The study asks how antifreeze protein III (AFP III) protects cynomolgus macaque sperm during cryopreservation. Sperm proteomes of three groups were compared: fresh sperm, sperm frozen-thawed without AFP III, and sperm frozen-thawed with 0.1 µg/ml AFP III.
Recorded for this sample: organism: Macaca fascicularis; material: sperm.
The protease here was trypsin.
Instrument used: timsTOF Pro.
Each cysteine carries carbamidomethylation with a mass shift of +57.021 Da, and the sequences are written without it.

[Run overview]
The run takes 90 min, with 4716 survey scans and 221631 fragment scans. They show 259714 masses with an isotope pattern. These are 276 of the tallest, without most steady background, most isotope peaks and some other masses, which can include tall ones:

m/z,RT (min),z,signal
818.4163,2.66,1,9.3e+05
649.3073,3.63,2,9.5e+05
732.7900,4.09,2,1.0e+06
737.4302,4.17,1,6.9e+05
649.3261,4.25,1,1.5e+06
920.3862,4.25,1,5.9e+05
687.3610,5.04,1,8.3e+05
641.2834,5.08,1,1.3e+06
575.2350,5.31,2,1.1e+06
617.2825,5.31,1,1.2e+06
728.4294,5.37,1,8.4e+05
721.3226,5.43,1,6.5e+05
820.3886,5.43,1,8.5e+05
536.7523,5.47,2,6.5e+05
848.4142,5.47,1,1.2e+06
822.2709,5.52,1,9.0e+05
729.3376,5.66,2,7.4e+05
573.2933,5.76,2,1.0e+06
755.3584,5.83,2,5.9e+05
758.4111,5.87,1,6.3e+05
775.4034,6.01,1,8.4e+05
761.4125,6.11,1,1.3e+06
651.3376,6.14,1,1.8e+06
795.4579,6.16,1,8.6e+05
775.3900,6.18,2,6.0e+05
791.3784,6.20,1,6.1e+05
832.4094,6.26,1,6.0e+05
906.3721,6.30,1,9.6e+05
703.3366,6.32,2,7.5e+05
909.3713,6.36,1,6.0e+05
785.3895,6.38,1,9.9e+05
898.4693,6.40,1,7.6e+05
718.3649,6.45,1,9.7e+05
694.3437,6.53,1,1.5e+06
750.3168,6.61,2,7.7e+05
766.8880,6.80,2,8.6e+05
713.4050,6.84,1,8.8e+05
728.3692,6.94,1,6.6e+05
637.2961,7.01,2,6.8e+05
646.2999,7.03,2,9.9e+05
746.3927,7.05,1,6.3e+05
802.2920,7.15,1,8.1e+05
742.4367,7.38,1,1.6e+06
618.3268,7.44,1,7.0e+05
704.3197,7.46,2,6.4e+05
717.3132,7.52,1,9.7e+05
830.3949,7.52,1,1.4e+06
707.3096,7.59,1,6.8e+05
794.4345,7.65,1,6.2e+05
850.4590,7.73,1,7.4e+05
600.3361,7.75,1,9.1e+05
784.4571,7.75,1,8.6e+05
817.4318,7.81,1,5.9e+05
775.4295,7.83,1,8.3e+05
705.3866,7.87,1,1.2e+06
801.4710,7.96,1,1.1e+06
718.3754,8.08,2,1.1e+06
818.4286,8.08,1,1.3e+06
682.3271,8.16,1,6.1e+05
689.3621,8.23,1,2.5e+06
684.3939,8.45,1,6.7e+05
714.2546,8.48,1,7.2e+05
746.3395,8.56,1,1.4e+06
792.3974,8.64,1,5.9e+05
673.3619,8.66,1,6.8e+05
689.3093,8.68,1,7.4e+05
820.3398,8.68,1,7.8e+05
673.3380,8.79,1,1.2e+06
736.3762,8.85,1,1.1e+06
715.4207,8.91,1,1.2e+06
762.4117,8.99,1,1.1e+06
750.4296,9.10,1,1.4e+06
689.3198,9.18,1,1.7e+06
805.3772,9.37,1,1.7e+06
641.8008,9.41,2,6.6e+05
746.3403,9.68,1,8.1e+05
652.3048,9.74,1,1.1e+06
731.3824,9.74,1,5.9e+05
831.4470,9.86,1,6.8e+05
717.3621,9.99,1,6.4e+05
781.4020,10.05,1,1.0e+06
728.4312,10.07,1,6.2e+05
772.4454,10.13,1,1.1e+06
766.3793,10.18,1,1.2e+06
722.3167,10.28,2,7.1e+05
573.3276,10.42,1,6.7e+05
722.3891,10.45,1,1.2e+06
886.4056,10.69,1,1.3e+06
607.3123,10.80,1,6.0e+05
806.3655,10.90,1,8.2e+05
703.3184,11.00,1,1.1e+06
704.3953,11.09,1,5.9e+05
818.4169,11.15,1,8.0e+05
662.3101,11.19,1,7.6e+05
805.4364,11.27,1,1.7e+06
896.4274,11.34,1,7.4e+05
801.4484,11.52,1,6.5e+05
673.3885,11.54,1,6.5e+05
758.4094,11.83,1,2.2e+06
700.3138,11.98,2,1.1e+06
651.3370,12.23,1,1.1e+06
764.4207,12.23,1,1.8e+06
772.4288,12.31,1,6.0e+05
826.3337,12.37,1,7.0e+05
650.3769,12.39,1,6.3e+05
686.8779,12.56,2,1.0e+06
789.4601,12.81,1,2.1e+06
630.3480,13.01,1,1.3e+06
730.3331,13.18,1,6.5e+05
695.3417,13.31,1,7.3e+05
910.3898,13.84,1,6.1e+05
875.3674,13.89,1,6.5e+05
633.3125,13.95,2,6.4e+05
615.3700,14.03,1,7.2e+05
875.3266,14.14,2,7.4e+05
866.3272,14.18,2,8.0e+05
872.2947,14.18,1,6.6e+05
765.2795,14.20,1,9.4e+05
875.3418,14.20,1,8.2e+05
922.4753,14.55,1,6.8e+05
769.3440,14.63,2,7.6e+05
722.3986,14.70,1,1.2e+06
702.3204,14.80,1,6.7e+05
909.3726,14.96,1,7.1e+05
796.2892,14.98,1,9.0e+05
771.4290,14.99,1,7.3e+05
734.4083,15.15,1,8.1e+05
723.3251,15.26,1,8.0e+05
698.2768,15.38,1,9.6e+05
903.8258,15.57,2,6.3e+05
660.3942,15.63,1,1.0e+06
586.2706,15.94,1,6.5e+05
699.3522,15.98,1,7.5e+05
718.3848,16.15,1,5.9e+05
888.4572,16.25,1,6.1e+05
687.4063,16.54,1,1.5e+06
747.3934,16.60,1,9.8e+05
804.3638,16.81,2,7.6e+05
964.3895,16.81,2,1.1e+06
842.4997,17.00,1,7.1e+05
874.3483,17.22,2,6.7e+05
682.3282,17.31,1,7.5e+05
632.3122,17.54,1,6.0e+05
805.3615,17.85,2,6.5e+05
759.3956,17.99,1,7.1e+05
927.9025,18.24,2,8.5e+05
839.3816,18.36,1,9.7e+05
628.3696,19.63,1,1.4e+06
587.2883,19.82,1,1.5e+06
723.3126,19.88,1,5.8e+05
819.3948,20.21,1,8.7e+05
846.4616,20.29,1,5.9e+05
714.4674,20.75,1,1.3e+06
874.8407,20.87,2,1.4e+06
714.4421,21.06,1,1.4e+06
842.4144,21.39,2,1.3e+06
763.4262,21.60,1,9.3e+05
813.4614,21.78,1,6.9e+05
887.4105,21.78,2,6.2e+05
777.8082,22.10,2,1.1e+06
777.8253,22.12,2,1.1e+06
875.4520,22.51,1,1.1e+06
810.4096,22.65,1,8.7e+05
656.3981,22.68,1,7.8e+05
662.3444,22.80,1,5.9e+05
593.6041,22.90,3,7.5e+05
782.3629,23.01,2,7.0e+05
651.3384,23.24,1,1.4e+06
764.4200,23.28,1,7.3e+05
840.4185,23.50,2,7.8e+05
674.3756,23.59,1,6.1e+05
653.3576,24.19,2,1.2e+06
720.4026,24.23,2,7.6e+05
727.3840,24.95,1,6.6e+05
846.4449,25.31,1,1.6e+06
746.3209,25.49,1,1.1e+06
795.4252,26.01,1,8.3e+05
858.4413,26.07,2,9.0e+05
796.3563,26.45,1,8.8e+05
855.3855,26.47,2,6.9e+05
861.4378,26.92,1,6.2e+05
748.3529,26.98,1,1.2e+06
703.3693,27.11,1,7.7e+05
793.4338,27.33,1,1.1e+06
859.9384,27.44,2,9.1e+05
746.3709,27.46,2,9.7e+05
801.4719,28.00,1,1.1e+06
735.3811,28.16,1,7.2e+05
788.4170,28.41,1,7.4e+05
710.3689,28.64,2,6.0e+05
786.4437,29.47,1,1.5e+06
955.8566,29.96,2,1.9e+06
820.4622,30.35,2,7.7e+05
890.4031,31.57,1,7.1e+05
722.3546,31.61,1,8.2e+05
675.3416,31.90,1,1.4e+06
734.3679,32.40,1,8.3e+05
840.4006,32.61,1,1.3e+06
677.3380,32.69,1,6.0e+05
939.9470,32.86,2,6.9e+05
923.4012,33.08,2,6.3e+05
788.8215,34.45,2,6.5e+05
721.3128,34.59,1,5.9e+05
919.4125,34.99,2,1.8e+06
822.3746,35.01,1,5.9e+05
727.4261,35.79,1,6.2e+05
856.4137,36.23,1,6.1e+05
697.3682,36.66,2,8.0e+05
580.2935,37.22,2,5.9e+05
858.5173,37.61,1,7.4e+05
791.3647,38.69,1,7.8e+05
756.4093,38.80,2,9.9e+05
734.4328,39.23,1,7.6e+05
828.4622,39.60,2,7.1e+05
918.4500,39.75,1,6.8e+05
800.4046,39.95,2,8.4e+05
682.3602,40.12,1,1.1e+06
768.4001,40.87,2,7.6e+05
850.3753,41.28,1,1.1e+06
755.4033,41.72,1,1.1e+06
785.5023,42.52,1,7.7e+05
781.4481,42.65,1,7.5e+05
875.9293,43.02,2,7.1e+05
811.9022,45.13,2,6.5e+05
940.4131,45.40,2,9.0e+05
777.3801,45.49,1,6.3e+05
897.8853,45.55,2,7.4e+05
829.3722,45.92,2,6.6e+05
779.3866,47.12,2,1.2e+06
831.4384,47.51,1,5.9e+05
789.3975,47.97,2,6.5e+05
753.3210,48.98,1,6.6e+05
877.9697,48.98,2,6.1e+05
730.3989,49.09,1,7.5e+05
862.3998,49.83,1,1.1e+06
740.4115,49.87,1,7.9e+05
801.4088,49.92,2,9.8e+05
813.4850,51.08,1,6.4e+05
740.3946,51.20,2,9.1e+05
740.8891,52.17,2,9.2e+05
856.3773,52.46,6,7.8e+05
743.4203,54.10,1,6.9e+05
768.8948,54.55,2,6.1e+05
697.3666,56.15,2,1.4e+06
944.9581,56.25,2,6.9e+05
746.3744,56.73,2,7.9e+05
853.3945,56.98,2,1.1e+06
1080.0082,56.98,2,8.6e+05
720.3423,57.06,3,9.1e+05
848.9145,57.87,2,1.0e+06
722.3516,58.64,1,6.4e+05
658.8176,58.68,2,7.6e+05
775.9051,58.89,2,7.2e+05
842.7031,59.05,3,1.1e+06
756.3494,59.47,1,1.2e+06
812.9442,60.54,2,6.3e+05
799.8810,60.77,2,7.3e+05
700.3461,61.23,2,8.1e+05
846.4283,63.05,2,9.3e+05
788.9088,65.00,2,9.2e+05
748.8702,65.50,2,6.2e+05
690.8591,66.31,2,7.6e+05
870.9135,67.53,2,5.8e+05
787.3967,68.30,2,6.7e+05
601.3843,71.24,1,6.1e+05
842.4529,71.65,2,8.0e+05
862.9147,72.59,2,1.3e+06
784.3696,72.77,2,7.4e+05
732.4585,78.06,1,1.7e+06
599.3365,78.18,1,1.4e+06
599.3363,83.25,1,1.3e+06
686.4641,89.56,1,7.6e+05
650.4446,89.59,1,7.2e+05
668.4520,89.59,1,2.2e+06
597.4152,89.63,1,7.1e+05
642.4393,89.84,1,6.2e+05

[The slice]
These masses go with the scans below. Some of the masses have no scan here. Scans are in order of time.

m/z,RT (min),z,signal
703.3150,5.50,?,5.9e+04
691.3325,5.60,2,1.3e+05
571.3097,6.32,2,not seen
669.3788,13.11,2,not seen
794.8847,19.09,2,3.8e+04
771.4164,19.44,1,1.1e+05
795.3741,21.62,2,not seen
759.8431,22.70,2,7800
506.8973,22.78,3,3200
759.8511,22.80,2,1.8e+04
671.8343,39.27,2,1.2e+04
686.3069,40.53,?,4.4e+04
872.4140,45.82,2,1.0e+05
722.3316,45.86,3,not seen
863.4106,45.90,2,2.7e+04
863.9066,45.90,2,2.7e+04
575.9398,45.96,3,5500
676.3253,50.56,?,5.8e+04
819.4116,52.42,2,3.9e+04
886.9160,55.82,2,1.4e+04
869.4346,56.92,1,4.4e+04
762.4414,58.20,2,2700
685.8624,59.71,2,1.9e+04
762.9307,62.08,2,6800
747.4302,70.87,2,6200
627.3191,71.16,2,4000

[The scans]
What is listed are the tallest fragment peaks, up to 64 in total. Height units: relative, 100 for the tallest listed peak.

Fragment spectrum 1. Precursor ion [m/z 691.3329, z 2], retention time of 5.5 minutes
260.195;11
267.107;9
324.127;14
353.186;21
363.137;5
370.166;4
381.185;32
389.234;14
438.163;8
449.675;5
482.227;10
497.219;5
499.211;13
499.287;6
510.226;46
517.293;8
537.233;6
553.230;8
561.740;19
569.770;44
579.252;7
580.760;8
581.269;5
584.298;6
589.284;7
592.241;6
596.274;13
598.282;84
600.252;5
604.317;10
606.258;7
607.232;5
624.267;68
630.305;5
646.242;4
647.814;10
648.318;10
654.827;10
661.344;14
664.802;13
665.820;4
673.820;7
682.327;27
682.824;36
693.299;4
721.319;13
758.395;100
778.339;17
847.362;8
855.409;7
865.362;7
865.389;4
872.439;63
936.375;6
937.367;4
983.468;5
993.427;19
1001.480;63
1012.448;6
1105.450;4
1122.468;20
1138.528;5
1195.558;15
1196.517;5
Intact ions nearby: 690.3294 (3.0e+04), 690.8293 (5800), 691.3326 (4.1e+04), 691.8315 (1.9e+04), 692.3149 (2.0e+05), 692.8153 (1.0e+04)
Peaks accounted for: y2 (260.195) | y3 (389.234) | y4 (517.293) | y6 (661.344) | y7 (758.395) | y8 (872.439) | y9 (1001.480) | y10 (1138.528) | y10²⁺ (569.770) | y11 (1195.558) | y11²⁺ (598.282) | y12²⁺ (647.814) | b4 (381.185) | b5 (510.226) | b6 (624.267) | b7 (721.319) | b8 (778.339) | b10 (993.427) | b10²⁺ (497.219) | b11 (1122.468) | b11²⁺ (561.740) | y4-H2O (499.287) | y8-NH3 (855.409) | y9-H2O (983.468) | b6-H2O (606.258) | b9-H2O (847.362) | b11-NH3 (1105.450) | b11-NH3²⁺ (553.230) | a6 (596.274) | prec-H2O²⁺ (682.327) | prec-NH3²⁺ (682.824) | int HE (267.107) | int GHE (324.127) | int PGSQ (370.166) | int PGSQE (499.211) | y12²⁺ M+1 (648.318)
Peptide candidates:
* SVGHENPGSQELK, 99%

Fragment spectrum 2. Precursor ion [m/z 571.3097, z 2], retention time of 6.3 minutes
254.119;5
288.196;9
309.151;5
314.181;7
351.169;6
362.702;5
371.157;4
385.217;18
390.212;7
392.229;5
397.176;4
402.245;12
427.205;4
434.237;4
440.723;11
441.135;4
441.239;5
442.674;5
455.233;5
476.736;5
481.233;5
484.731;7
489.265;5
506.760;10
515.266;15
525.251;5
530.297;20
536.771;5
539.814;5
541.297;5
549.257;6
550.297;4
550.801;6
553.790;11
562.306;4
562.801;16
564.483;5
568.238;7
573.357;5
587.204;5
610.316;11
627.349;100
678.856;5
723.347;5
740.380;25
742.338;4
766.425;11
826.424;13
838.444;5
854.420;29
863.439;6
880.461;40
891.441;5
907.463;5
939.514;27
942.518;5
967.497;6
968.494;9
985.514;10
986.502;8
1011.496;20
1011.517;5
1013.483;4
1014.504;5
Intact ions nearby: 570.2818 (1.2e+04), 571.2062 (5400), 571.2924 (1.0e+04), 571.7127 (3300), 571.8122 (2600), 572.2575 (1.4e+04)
Peaks accounted for: y2 (288.196) | y3 (402.245) | y4 (530.297) | y5 (627.349) | y5²⁺ (314.181) | y6²⁺ (392.229) | b4 (515.266) | b6 (740.380) | b7 (854.420) | b8 (967.497) | y3-NH3 (385.217) | y5-NH3 (610.316) | y6-NH3 (766.425) | y7-NH3 (880.461) | y8-NH3 (1011.517) | b6-NH3 (723.347) | a7 (826.424) | a8 (939.514) | prec-H2O²⁺ (562.306) | prec-NH3²⁺ (562.801)
Peptide candidates:
* LMNRPQNLR, 99%

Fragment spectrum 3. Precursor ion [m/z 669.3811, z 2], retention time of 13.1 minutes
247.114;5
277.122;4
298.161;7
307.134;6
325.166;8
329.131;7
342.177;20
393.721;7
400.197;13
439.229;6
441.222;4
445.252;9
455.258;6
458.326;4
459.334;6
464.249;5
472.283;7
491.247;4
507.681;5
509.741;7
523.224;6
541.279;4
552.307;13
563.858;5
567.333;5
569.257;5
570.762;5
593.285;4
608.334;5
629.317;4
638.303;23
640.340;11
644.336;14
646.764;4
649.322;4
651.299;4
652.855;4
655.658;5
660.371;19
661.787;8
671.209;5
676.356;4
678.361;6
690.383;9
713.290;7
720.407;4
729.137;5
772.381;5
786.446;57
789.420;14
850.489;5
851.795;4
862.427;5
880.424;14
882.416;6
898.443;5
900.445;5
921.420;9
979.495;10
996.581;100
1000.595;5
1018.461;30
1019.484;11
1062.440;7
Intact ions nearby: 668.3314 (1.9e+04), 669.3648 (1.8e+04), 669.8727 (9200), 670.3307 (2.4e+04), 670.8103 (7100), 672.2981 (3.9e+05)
Peaks accounted for: none
Peptide candidates: no peptide assigned

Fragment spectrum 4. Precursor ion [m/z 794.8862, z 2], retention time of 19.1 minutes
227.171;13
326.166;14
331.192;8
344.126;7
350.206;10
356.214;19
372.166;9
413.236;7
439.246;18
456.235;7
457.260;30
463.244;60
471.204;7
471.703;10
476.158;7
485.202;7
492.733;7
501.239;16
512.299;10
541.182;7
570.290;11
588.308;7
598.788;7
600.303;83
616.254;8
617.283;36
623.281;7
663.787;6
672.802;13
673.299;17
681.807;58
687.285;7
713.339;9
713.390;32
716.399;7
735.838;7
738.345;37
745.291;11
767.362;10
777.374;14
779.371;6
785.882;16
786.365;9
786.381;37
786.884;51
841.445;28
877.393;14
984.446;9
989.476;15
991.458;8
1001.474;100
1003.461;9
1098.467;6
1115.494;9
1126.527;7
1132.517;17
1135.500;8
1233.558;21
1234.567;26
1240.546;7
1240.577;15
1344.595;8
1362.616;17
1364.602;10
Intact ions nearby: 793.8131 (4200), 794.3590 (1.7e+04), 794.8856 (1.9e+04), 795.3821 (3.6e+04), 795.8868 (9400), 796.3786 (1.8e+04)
Peaks accounted for: y4 (463.244) | y5 (600.303) | y6 (713.390) | y7 (841.445) | y8 (1001.474) | y8²⁺ (501.239) | y9 (1132.517) | y10 (1233.558) | y10²⁺ (617.283) | y11 (1362.616) | y11²⁺ (681.807) | y12²⁺ (738.345) | b2 (227.171) | b3 (356.214) | b4 (457.260) | b5 (588.308) | b8 (989.476) | b9 (1126.527) | b10 (1240.577) | y3-H2O (331.192) | y8-NH3 (984.446) | y8-NH3²⁺ (492.733) | y9-NH3 (1115.494) | y11-H2O (1344.595) | y11-H2O²⁺ (672.802) | y11-NH3²⁺ (673.299) | b4-H2O (439.246) | b5-H2O (570.290) | prec-H2O²⁺ (785.882) | prec-NH3²⁺ (786.381) | prec-NH3²⁺ M+1 (786.884) | y10 M+1 (1234.567)
Peptide candidates:
* LLETMCQLHNTTK, 99%

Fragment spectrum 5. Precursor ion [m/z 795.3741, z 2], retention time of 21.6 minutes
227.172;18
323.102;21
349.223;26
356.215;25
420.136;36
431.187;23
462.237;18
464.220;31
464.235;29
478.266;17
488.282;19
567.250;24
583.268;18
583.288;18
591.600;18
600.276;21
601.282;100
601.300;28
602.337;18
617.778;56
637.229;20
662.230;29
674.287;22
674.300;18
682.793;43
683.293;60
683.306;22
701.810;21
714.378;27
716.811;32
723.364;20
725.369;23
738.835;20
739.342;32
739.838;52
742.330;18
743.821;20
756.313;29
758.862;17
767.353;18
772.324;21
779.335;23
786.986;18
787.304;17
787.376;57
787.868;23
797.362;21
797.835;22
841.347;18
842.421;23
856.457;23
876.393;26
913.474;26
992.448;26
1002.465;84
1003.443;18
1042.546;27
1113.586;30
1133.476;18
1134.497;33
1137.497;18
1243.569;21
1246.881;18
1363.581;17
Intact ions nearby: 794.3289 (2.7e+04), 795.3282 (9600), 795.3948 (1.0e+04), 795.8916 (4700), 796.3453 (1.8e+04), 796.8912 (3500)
Compared with scan 4, the neutral mass is about 0.98 Da heavier. The peaks in common include that scan's b2 and b3. Shifted by that mass, divided by the ion's charge: scan 4's y6 to 714.378, y7 to 842.421, y8 to 1002.465, y10²⁺ to 617.778, y11 to 1363.581.
Peaks accounted for: y4 (464.235) | y5 (601.300) | y6 (714.378) | y7 (842.421) | y8 (1002.465) | y9²⁺ (567.250) | y10²⁺ (617.778) | y11 (1363.581) | y12²⁺ (738.835) | b2 (227.172) | b3 (356.215) | b7 (876.393) | y5-H2O (583.288) | int MCQ (420.136) | y12²⁺ M+1 (739.342) | y12²⁺ M+2 (739.838)
Peptide candidates:
* LLETMCQLHN[Deamidated]TTK, 95%

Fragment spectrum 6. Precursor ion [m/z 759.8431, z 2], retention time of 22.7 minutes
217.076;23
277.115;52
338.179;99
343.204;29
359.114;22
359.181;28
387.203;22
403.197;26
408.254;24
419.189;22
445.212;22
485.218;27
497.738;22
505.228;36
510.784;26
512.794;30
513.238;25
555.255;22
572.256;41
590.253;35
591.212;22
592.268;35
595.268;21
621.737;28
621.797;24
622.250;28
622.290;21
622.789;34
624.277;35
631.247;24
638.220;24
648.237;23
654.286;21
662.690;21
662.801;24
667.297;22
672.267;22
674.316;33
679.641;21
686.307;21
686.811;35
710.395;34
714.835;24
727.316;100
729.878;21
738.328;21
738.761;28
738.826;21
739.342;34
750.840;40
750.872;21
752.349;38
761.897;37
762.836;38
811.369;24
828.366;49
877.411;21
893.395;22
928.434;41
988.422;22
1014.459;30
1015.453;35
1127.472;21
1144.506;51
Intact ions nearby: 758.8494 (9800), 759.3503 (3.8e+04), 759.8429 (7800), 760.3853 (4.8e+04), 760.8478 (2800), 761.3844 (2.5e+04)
Peaks accounted for: y2 (338.179) | y4 (590.253) | y5 (727.316) | y6 (828.366) | y8 (1014.459) | y9²⁺ (572.256) | y10²⁺ (621.797) | y11²⁺ (686.307) | b2 (277.115) | b4 (505.228) | b5 (592.268) | prec-H2O²⁺ (750.840) | y11²⁺ M+1 (686.811) | y8 M+1 (1015.453)
Peptide candidates:
* FEVESVTHHDYR, 99%

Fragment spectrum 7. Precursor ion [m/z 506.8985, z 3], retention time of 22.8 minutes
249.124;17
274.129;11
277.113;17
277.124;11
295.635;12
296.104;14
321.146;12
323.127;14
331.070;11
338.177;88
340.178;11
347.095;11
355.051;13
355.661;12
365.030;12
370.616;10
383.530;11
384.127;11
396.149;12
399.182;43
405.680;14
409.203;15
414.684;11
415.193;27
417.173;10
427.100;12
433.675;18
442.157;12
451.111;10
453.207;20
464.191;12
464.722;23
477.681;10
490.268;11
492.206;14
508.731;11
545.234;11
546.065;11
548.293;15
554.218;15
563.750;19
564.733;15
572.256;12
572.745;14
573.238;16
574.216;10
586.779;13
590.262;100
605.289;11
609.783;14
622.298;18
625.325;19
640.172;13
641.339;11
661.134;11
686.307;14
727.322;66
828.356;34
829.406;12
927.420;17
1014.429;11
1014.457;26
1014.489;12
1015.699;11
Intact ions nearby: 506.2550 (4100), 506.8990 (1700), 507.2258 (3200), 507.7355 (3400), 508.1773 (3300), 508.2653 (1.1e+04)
Same neutral mass as scan 6, in a different charge state and at about the same time. Shared peaks include scan 6's b2, y2, y4, y5, y6, y9²⁺ and y11²⁺.
Peaks accounted for: y2 (338.177) | y3 (453.207) | y4 (590.262) | y4²⁺ (295.635) | y5 (727.322) | y6 (828.356) | y6²⁺ (414.684) | y7 (927.420) | y8 (1014.489) | y9²⁺ (572.256) | y11²⁺ (686.307) | b2 (277.113) | y2-NH3 (321.146) | y4-NH3 (573.238) | y6-H2O²⁺ (405.680) | y9-NH3²⁺ (563.750) | a2 (249.124)
Peptide candidates:
* FEVESVTHHDYR, 99%

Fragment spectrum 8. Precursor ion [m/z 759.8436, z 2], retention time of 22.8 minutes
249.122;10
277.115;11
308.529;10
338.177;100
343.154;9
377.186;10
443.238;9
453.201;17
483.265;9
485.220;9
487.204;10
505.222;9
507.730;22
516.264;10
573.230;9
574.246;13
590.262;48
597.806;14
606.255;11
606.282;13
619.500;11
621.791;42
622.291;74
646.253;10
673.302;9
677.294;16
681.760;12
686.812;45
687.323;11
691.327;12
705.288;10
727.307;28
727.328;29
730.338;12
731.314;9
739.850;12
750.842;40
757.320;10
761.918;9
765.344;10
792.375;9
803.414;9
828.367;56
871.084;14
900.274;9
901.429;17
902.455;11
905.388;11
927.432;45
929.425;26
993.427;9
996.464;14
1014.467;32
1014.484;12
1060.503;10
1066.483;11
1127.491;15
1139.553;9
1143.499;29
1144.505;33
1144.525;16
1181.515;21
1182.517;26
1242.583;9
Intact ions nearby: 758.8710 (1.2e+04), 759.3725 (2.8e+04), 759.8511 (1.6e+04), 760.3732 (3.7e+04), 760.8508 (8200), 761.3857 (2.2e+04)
Same precursor as scan 6 and at about the same time. Recurring here: that scan's b2, b4, y2, y4, y5, y6, y8 and y10²⁺.
Peaks accounted for: y2 (338.177) | y3 (453.201) | y4 (590.262) | y5 (727.328) | y6 (828.367) | y7 (927.432) | y8 (1014.467) | y8²⁺ (507.730) | y9 (1143.499) | y10 (1242.583) | y10²⁺ (621.791) | b2 (277.115) | b4 (505.222) | b6 (691.327) | b7 (792.375) | b8 (929.425) | b9 (1066.483) | b10 (1181.515) | y4-NH3 (573.230) | y8-H2O (996.464) | y11-H2O²⁺ (677.294) | b5-H2O (574.246) | b6-H2O (673.302) | a2 (249.122) | a8 (901.429) | prec-H2O²⁺ (750.842) | y9 M+1 (1144.505) | b10 M+1 (1182.517)
Peptide candidates:
* FEVESVTHHDYR, 99%

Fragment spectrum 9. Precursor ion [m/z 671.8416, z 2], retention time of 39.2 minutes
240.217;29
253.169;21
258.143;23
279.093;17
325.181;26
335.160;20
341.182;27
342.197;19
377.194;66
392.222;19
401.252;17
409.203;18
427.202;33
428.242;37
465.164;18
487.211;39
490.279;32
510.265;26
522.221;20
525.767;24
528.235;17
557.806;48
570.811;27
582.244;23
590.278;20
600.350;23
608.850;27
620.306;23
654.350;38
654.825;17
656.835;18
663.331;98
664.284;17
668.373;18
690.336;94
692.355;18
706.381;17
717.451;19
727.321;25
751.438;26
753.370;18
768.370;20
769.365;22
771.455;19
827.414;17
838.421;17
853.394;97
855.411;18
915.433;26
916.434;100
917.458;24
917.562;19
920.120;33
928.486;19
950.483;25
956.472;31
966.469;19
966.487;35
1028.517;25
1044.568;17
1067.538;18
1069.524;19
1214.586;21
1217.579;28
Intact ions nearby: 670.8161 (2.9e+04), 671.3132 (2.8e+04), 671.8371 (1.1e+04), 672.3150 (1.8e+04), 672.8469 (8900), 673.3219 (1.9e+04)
Peaks accounted for: y3 (377.194) | y4 (490.279) | y6 (768.370) | y7 (915.433) | y8 (1028.517) | y10 (1214.586) | b4 (428.242) | b6 (690.336) | b7 (853.394) | b7²⁺ (427.202) | b8 (966.487) | b9 (1067.538) | y2-H2O (258.143) | b10-NH3²⁺ (590.278) | prec-NH3²⁺ (663.331)
Peptide candidates:
* KGELFDYLTEK, 99%

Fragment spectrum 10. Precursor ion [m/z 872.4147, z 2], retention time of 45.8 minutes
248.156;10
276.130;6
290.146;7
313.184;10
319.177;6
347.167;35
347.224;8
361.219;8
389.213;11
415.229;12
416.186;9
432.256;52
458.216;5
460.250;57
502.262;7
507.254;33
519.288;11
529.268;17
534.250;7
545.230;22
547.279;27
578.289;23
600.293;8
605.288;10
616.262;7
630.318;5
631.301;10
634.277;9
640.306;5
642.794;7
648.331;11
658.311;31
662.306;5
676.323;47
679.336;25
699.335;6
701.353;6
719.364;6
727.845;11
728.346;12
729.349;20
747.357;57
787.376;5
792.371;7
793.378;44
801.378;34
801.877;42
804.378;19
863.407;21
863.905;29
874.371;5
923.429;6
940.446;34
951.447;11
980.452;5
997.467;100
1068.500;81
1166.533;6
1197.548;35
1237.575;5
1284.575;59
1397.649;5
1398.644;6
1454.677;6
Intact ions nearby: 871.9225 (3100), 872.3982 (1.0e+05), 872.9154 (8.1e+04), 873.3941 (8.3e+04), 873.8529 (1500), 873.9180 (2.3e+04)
Peaks accounted for: y2 (248.156) | y3 (347.224) | y4 (507.254) | y5 (578.289) | y6 (679.336) | y7 (793.378) | y8 (940.446) | y9 (997.467) | y10 (1068.500) | y11 (1197.548) | y12 (1284.575) | y12²⁺ (642.794) | y13 (1397.649) | y13²⁺ (699.335) | y14 (1454.677) | y14²⁺ (727.845) | y15²⁺ (801.378) | b3 (290.146) | b4 (347.167) | b5 (460.250) | b6 (547.279) | b7 (676.323) | b8 (747.357) | b9 (804.378) | b10 (951.447) | b12 (1166.533) | b13 (1237.575) | y6-NH3 (662.306) | y12-NH3²⁺ (634.277) | y15-H2O²⁺ (792.371) | b6-H2O (529.268) | b7-H2O (658.311) | b8-H2O (729.349) | a5 (432.256) | a6 (519.288) | a7 (648.331) | a8 (719.364) | prec-H2O²⁺ (863.407) | prec-NH3²⁺ (863.905) | int AFG (276.130) | int AFGL (389.213) | y14²⁺ M+1 (728.346) | y15²⁺ M+1 (801.877) | y13 M+1 (1398.644)
Peptide candidates:
* AAFGLSEAGFNTACVTK, 99%

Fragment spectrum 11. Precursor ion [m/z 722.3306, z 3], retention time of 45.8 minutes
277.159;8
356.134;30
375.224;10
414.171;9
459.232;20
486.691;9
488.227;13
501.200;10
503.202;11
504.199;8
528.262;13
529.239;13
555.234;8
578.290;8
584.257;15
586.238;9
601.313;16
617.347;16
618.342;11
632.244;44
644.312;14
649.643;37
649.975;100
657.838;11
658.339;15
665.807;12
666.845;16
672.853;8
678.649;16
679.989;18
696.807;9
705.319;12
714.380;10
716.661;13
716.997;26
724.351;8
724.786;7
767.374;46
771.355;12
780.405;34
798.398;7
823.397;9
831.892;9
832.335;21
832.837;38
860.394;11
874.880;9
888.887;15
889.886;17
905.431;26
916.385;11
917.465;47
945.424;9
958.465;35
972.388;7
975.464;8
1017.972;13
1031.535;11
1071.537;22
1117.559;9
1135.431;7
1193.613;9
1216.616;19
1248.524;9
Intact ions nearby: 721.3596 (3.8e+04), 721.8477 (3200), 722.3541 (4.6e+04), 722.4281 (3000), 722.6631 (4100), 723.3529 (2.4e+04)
Peaks accounted for: y5 (617.347) | y6 (780.405) | y7 (917.465) | y7²⁺ (459.232) | y9 (1193.613) | y12²⁺ (767.374) | y13²⁺ (831.892) | y14²⁺ (905.431) | y15³⁺ (649.643) | y16³⁺ (678.649) | b3 (356.134) | b4 (503.202) | b5 (632.244) | b8 (972.388) | b8²⁺ (486.691) | b9 (1135.431) | b10 (1248.524) | b13²⁺ (832.335) | b14²⁺ (888.887) | b15²⁺ (945.424) | y13-NH3²⁺ (823.397) | prec-NH3³⁺ (716.661) | int HFE (414.171) | int IHYD (529.239) | prec-NH3³⁺ M+1 (716.997) | b13²⁺ M+1 (832.837)
Peptide candidates:
* MSHFEPNEYIHYDLLEK, 99%

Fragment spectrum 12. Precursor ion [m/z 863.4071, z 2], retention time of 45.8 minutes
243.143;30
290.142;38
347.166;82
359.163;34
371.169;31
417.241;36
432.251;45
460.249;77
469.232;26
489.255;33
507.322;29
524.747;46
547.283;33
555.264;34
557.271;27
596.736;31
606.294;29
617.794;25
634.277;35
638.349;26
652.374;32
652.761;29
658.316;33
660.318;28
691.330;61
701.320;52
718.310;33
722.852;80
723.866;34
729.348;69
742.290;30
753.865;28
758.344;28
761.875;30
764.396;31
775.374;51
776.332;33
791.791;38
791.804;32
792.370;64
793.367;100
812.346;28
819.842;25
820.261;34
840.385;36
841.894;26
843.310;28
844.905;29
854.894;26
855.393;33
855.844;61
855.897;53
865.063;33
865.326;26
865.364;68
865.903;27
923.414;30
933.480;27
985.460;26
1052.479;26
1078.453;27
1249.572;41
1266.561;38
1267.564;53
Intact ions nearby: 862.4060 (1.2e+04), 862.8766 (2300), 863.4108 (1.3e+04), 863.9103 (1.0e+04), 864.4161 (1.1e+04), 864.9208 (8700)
Peaks accounted for: y4 (489.255) | y7 (775.374) | y12 (1266.561) | y15²⁺ (792.370) | b3 (290.142) | b4 (347.166) | b5 (460.249) | b6 (547.283) | y7-NH3 (758.344) | b7-H2O (658.316) | b8-H2O (729.348) | prec-NH3²⁺ (854.894) | prec-NH3²⁺ M+1 (855.393) | prec-NH3²⁺ M+2 (855.897) | y12 M+1 (1267.564)
Peptide candidates:
* AAFGLSEAGFNTACVT[Dehydrated]K, 15%
* AAFGLSEAGFNT[Dehydrated]ACVTK, 15%
* AAFGLSE[Dehydrated]AGFNTACVTK, 5%
* something else, 65%
Positional isomers that this scan does not fully resolve.

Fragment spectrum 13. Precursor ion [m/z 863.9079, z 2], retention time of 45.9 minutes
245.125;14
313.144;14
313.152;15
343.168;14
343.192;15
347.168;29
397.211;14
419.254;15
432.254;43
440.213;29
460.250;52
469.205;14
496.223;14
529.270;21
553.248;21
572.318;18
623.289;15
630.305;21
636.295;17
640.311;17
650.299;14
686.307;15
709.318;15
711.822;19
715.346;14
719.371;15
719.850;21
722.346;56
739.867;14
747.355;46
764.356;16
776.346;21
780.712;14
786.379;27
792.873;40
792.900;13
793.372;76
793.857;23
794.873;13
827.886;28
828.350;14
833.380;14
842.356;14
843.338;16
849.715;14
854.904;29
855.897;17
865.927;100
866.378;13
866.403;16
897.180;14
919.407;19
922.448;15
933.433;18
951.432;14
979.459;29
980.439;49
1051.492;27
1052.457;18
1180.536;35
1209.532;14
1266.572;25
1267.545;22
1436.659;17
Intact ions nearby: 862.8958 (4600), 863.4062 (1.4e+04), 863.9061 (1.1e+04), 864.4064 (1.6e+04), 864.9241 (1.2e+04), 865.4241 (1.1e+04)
Peaks accounted for: y7 (776.346) | y9 (980.439) | y10 (1051.492) | y11 (1180.536) | y12 (1267.545) | y15²⁺ (792.873) | b4 (347.168) | b5 (460.250) | b8 (747.355) | b10 (951.432) | b6-H2O (529.270) | b9-H2O (786.379) | b10-H2O (933.433) | a5 (432.254) | prec-H2O²⁺ (854.904) | y15²⁺ M+1 (793.372)
Peptide candidates:
* AAFGLSEAGFN[Ammonia-loss]TACVTK, 35%
* something else, 65%

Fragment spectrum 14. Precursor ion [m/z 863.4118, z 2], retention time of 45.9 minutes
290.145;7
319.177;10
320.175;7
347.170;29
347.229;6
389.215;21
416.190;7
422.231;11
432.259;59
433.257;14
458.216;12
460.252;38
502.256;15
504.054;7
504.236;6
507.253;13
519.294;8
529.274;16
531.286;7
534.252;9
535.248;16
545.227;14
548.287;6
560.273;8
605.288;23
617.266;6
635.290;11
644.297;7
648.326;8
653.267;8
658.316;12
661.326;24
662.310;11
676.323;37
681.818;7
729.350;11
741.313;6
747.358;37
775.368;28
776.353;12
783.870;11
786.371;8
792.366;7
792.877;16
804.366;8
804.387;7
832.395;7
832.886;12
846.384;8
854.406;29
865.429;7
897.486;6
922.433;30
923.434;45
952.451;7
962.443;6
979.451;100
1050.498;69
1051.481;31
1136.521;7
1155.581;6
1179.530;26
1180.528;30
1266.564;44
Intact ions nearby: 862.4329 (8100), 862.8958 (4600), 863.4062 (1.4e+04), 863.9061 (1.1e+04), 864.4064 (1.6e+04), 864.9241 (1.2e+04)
Against scan 10, this peptide measures about 18.01 Da lighter. Recurring here: scan 10's b3, b4, b5, b7, b8, b9, y3 and y4. Shifted by that mass: scan 10's y6 to 661.326, y7 to 775.368, y8 to 922.433, y9 to 979.451, y10 to 1050.498.
Peaks accounted for: y3 (347.229) | y4 (507.253) | y6 (661.326) | y7 (775.368) | y8 (922.433) | y9 (979.451) | y10 (1050.498) | y11 (1179.530) | y12 (1266.564) | y15²⁺ (792.366) | b3 (290.145) | b4 (347.170) | b5 (460.252) | b7 (676.323) | b8 (747.358) | b9 (804.387) | y5-H2O (560.273) | y6-NH3 (644.297) | y9-NH3 (962.443) | y13-NH3²⁺ (681.818) | y15-NH3²⁺ (783.870) | b6-H2O (529.274) | b7-H2O (658.316) | b8-H2O (729.350) | b9-H2O (786.371) | a7 (648.326) | prec-H2O²⁺ (854.406) | int AFGL (389.215) | int FNT[Dehydrated]A (416.190) | y11 M+1 (1180.528)
Peptide candidates:
* AAFGLSEAGFNT[Dehydrated]ACVTK, 75%
* something else, 25%

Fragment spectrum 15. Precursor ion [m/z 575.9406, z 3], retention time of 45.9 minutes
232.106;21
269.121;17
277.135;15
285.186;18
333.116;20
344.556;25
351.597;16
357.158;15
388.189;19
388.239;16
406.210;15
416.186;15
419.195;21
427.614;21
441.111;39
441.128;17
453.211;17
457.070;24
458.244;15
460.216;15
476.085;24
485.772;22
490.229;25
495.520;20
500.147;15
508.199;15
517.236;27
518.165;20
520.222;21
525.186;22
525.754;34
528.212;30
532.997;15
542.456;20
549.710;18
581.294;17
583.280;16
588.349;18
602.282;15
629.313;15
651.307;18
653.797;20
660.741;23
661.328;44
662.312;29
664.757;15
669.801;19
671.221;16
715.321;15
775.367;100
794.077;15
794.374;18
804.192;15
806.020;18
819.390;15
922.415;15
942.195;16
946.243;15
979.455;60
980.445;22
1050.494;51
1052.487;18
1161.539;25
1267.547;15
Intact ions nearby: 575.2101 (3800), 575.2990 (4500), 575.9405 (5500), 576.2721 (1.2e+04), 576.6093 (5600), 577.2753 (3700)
Peaks accounted for: y6 (661.328) | y7 (775.367) | y7²⁺ (388.189) | y9 (979.455) | y9²⁺ (490.229) | y10 (1050.494) | y10²⁺ (525.754) | y8-NH3²⁺ (453.211) | y10-NH3²⁺ (517.236) | y11-H2O (1161.539) | y16-NH3²⁺ (819.390) | int NT[Dehydrated]A (269.121) | int FNT[Dehydrated]A (416.186)
Peptide candidates:
* AAFGLSEAGFNT[Dehydrated]ACVTK, 20%
* AAFGLSEAGFNTACVT[Dehydrated]K, 20%
* something else, 60%
Positional isomers that this scan does not fully resolve.

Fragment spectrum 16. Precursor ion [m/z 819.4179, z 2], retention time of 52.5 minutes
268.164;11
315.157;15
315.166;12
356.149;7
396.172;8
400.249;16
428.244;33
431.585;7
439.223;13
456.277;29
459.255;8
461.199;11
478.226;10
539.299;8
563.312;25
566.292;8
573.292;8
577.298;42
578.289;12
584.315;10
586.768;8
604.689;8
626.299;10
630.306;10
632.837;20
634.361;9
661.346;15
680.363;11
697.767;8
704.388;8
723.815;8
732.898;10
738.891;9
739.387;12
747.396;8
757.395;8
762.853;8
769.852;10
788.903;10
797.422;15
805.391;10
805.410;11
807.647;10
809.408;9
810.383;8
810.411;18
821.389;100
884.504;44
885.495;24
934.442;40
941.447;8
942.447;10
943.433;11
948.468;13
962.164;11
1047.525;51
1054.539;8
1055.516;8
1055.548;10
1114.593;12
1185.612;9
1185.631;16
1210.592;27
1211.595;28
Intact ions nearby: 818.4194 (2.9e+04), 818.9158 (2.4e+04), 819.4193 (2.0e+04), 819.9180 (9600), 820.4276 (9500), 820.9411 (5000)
Peaks accounted for: y5 (577.298) | y7 (805.410) | y8 (934.442) | y9 (1047.525) | y10 (1210.592) | b3 (315.166) | b4 (428.244) | b6 (704.388) | b8 (948.468) | b5-H2O (573.292) | a4 (400.249) | prec-H2O²⁺ (810.411) | int SNIY (478.226) | y10 M+1 (1211.595)
Peptide candidates:
* LSNIYIEDIPMTTK, 99%

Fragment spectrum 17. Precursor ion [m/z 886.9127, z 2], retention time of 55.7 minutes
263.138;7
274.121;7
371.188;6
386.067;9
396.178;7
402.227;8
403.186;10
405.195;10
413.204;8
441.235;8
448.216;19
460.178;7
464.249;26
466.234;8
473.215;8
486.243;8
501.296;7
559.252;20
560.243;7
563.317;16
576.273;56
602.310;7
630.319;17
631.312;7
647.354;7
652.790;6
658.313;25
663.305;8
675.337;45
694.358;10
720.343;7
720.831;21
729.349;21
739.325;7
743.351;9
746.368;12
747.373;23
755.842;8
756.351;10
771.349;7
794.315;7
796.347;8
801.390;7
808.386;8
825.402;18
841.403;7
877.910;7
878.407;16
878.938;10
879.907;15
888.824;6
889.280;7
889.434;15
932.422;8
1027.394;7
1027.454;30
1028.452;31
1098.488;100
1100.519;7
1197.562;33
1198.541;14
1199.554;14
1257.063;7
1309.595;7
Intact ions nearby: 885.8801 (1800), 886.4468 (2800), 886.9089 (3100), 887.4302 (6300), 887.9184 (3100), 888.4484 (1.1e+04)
Peaks accounted for: y4 (464.249) | y5 (563.317) | y6 (694.358) | y7 (825.402) | y9 (1027.454) | y10 (1098.488) | y11 (1197.562) | y12²⁺ (663.305) | y13²⁺ (720.343) | y14²⁺ (755.842) | b2 (263.138) | b4 (448.216) | b5 (576.273) | b6 (675.337) | b7 (746.368) | b12 (1309.595) | y7-NH3 (808.386) | b5-NH3 (559.252) | b6-NH3 (658.313) | b7-NH3 (729.349) | prec-H2O²⁺ (877.910) | prec-NH3²⁺ (878.407) | y9 M+1 (1028.452)
Peptide candidates:
* VYANQVASDMMVSVMK, 99%

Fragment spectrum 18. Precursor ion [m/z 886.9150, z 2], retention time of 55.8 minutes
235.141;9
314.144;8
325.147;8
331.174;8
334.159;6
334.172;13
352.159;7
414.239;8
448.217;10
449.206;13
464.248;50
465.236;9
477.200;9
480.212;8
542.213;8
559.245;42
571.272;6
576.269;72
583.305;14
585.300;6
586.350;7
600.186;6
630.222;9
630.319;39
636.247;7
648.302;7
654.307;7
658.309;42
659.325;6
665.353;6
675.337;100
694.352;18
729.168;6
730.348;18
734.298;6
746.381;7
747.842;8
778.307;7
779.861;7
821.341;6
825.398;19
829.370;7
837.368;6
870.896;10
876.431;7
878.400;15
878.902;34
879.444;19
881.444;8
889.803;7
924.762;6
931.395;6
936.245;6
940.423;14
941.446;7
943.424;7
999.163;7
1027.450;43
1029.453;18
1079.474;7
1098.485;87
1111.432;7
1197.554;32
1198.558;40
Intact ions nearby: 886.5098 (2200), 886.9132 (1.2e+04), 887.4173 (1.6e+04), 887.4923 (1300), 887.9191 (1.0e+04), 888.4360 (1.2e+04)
The same precursor as scan 17 and at about the same time. The peaks in common include scan 17's b6, b7, y4, y6, y7, y9, y10 and y11.
Peaks accounted for: y4 (464.248) | y6 (694.352) | y7 (825.398) | y8 (940.423) | y9 (1027.450) | y10 (1098.485) | y11 (1197.554) | y15²⁺ (837.368) | b3 (334.172) | b4 (448.217) | b5 (576.269) | b6 (675.337) | b7 (746.381) | b10 (1079.474) | y12-H2O²⁺ (654.307) | b5-NH3 (559.245) | b6-NH3 (658.309) | b9-NH3 (931.395) | a2 (235.141) | prec-NH3²⁺ (878.400) | int ANQ (314.144) | y11 M+1 (1198.558)
Peptide candidates:
* VYANQVASDMMVSVMK, 99%

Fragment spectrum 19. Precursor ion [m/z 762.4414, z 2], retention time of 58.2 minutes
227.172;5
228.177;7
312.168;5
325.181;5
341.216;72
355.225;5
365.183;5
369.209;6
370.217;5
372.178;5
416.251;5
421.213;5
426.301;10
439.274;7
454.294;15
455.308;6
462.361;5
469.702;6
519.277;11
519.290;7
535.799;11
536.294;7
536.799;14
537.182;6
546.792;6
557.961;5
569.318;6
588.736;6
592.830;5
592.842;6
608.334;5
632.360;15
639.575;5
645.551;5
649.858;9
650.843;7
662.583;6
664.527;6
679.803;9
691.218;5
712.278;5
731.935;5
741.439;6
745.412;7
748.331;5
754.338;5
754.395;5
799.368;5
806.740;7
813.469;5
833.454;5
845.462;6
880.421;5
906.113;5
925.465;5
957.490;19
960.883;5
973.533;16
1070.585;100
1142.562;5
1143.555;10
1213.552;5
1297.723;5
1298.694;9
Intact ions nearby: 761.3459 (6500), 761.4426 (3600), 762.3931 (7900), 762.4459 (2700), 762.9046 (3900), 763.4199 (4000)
Peaks accounted for: y5 (519.290) | y6 (632.360) | y10 (973.533) | y11 (1070.585) | y11²⁺ (535.799) | y13 (1297.723) | b2 (227.172) | b3 (341.216) | b4 (454.294) | a4 (426.301)
Peptide candidates:
* ILNLPNGGIIGISSR, 90%

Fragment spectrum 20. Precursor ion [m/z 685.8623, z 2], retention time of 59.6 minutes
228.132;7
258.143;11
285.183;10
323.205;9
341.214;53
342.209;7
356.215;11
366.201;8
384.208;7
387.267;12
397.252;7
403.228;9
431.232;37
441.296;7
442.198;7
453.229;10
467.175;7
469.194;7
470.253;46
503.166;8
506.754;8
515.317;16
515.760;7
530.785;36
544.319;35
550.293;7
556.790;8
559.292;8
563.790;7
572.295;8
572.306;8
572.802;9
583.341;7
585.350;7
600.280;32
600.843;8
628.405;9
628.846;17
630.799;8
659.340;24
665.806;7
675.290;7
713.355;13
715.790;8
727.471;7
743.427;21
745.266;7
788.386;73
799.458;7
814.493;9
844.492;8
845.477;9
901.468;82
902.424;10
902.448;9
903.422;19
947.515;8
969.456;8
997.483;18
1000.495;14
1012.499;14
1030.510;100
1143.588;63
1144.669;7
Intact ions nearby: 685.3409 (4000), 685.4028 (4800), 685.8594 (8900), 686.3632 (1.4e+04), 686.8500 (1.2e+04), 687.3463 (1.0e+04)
Peaks accounted for: y3 (431.232) | y4 (544.319) | y5 (659.340) | y6 (788.386) | y7 (901.468) | y8 (1030.510) | y8²⁺ (515.760) | y9 (1143.588) | y9²⁺ (572.306) | y10²⁺ (628.846) | b2 (228.132) | b3 (341.214) | b4 (470.253) | b5 (583.341) | y8-H2O (1012.499) | y8-H2O²⁺ (506.754) | y9-NH3²⁺ (563.790) | b3-H2O (323.205) | b4-NH3 (453.229) | int LLE (356.215) | y9²⁺ M+1 (572.802)
Peptide candidates:
* NLLEIEDIFHK, 99%

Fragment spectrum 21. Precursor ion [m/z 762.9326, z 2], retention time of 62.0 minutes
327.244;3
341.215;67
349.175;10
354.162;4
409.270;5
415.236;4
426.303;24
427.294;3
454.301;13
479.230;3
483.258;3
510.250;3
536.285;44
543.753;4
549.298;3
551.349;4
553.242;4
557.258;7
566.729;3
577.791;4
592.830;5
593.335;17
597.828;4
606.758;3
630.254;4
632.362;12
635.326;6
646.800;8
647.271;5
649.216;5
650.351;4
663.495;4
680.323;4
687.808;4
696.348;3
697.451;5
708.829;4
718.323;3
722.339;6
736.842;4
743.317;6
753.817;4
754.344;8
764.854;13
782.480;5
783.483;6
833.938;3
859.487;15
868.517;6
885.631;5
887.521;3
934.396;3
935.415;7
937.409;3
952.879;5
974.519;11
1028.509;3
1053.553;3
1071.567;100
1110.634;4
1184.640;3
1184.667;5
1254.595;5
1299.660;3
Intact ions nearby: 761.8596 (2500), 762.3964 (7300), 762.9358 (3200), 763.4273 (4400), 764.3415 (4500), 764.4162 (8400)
Compared with scan 19, the neutral mass is about 0.98 Da heavier. Shared peaks include scan 19's b3, b4 and y6. Shifted by that mass, divided by the ion's charge: scan 19's y10 to 974.519, y11 to 1071.567, y11²⁺ to 536.285.
Peaks accounted for: y3 (349.175) | y6 (632.362) | y9 (859.487) | y10 (974.519) | y11 (1071.567) | y11²⁺ (536.285) | y12 (1184.667) | y12²⁺ (592.830) | b3 (341.215) | b4 (454.301) | b5 (551.349) | y11-H2O (1053.553) | a4 (426.303)
Peptide candidates:
* ILNLPN[Deamidated]GGIIGISSR, 85%
* something else, 15%

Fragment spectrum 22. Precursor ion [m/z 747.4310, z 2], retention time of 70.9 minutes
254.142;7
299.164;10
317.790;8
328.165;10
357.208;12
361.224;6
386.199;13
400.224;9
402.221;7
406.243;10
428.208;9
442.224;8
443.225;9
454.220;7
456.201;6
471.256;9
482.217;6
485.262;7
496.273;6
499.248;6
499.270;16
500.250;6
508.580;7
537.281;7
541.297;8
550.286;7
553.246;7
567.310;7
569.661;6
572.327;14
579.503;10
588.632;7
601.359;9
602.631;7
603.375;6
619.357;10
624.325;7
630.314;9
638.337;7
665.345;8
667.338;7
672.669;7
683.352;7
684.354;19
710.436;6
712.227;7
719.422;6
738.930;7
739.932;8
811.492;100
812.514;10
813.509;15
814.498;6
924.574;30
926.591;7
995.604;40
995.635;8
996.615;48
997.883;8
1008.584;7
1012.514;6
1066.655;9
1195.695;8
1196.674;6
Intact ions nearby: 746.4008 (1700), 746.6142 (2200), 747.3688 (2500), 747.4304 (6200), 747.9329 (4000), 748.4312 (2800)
Peaks accounted for: y5 (601.359) | y7 (811.492) | y8 (924.574) | y9 (995.635) | y10 (1066.655) | y11 (1195.695) | b3 (299.164) | b4 (428.208) | b5 (499.248) | y3-NH3 (400.224) | y4-NH3 (471.256) | b5-NH3 (482.217) | b6-NH3 (553.246) | b7-H2O (665.345) | prec-NH3²⁺ (738.930) | int QLEA (442.224)
Peptide candidates:
* GQLEAALPLLALER, 90%

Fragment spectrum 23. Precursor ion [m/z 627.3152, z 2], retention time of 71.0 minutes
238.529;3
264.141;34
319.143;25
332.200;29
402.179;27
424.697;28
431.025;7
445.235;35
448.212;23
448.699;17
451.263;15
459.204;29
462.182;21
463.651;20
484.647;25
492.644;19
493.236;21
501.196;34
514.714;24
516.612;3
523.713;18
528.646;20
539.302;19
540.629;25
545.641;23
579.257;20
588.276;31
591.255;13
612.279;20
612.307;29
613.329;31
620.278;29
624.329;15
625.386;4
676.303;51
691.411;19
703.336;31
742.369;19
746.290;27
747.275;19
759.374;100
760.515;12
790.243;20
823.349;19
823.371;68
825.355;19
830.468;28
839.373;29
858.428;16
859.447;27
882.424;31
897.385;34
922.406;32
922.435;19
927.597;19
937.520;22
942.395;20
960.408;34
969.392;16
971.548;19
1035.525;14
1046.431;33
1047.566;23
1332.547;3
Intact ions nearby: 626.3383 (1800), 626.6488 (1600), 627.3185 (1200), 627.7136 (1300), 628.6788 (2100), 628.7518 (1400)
Peaks accounted for: y2 (319.143) | y4 (579.257) | y5 (676.303) | y6 (823.371) | y7 (922.435) | y8 (1035.525) | b3 (332.200) | y5-CH4SO (612.307) | y6-CH4SO (759.374)
Peptide candidates:
* FALVFPLM[Oxidation]YH, 90%

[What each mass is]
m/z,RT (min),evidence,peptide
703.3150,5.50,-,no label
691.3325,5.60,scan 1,SVGHENPGSQELK
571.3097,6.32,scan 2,LMNRPQNLR
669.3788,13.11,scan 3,no label
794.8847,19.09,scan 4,LLETMCQLHNTTK
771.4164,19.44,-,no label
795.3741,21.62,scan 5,LLETMCQLHN[Deamidated]TTK
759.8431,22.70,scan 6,FEVESVTHHDYR
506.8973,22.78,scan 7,FEVESVTHHDYR
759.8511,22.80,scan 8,FEVESVTHHDYR
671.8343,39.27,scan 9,KGELFDYLTEK
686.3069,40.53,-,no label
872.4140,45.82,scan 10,AAFGLSEAGFNTACVTK
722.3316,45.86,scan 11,MSHFEPNEYIHYDLLEK
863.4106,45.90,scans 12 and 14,AAFGLSEAGFNT[Dehydrated]ACVTK (uncertain)
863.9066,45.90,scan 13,AAFGLSEAGFN[Ammonia-loss]TACVTK (only a guess)
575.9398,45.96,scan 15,AAFGLSEAGFNT[Dehydrated]ACVTK (only a guess)
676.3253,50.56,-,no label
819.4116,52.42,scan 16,LSNIYIEDIPMTTK
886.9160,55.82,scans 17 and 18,VYANQVASDMMVSVMK
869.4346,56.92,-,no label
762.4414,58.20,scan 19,ILNLPNGGIIGISSR
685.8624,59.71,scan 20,NLLEIEDIFHK
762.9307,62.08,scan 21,ILNLPN[Deamidated]GGIIGISSR
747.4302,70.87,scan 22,GQLEAALPLLALER
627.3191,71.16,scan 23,FALVFPLM[Oxidation]YH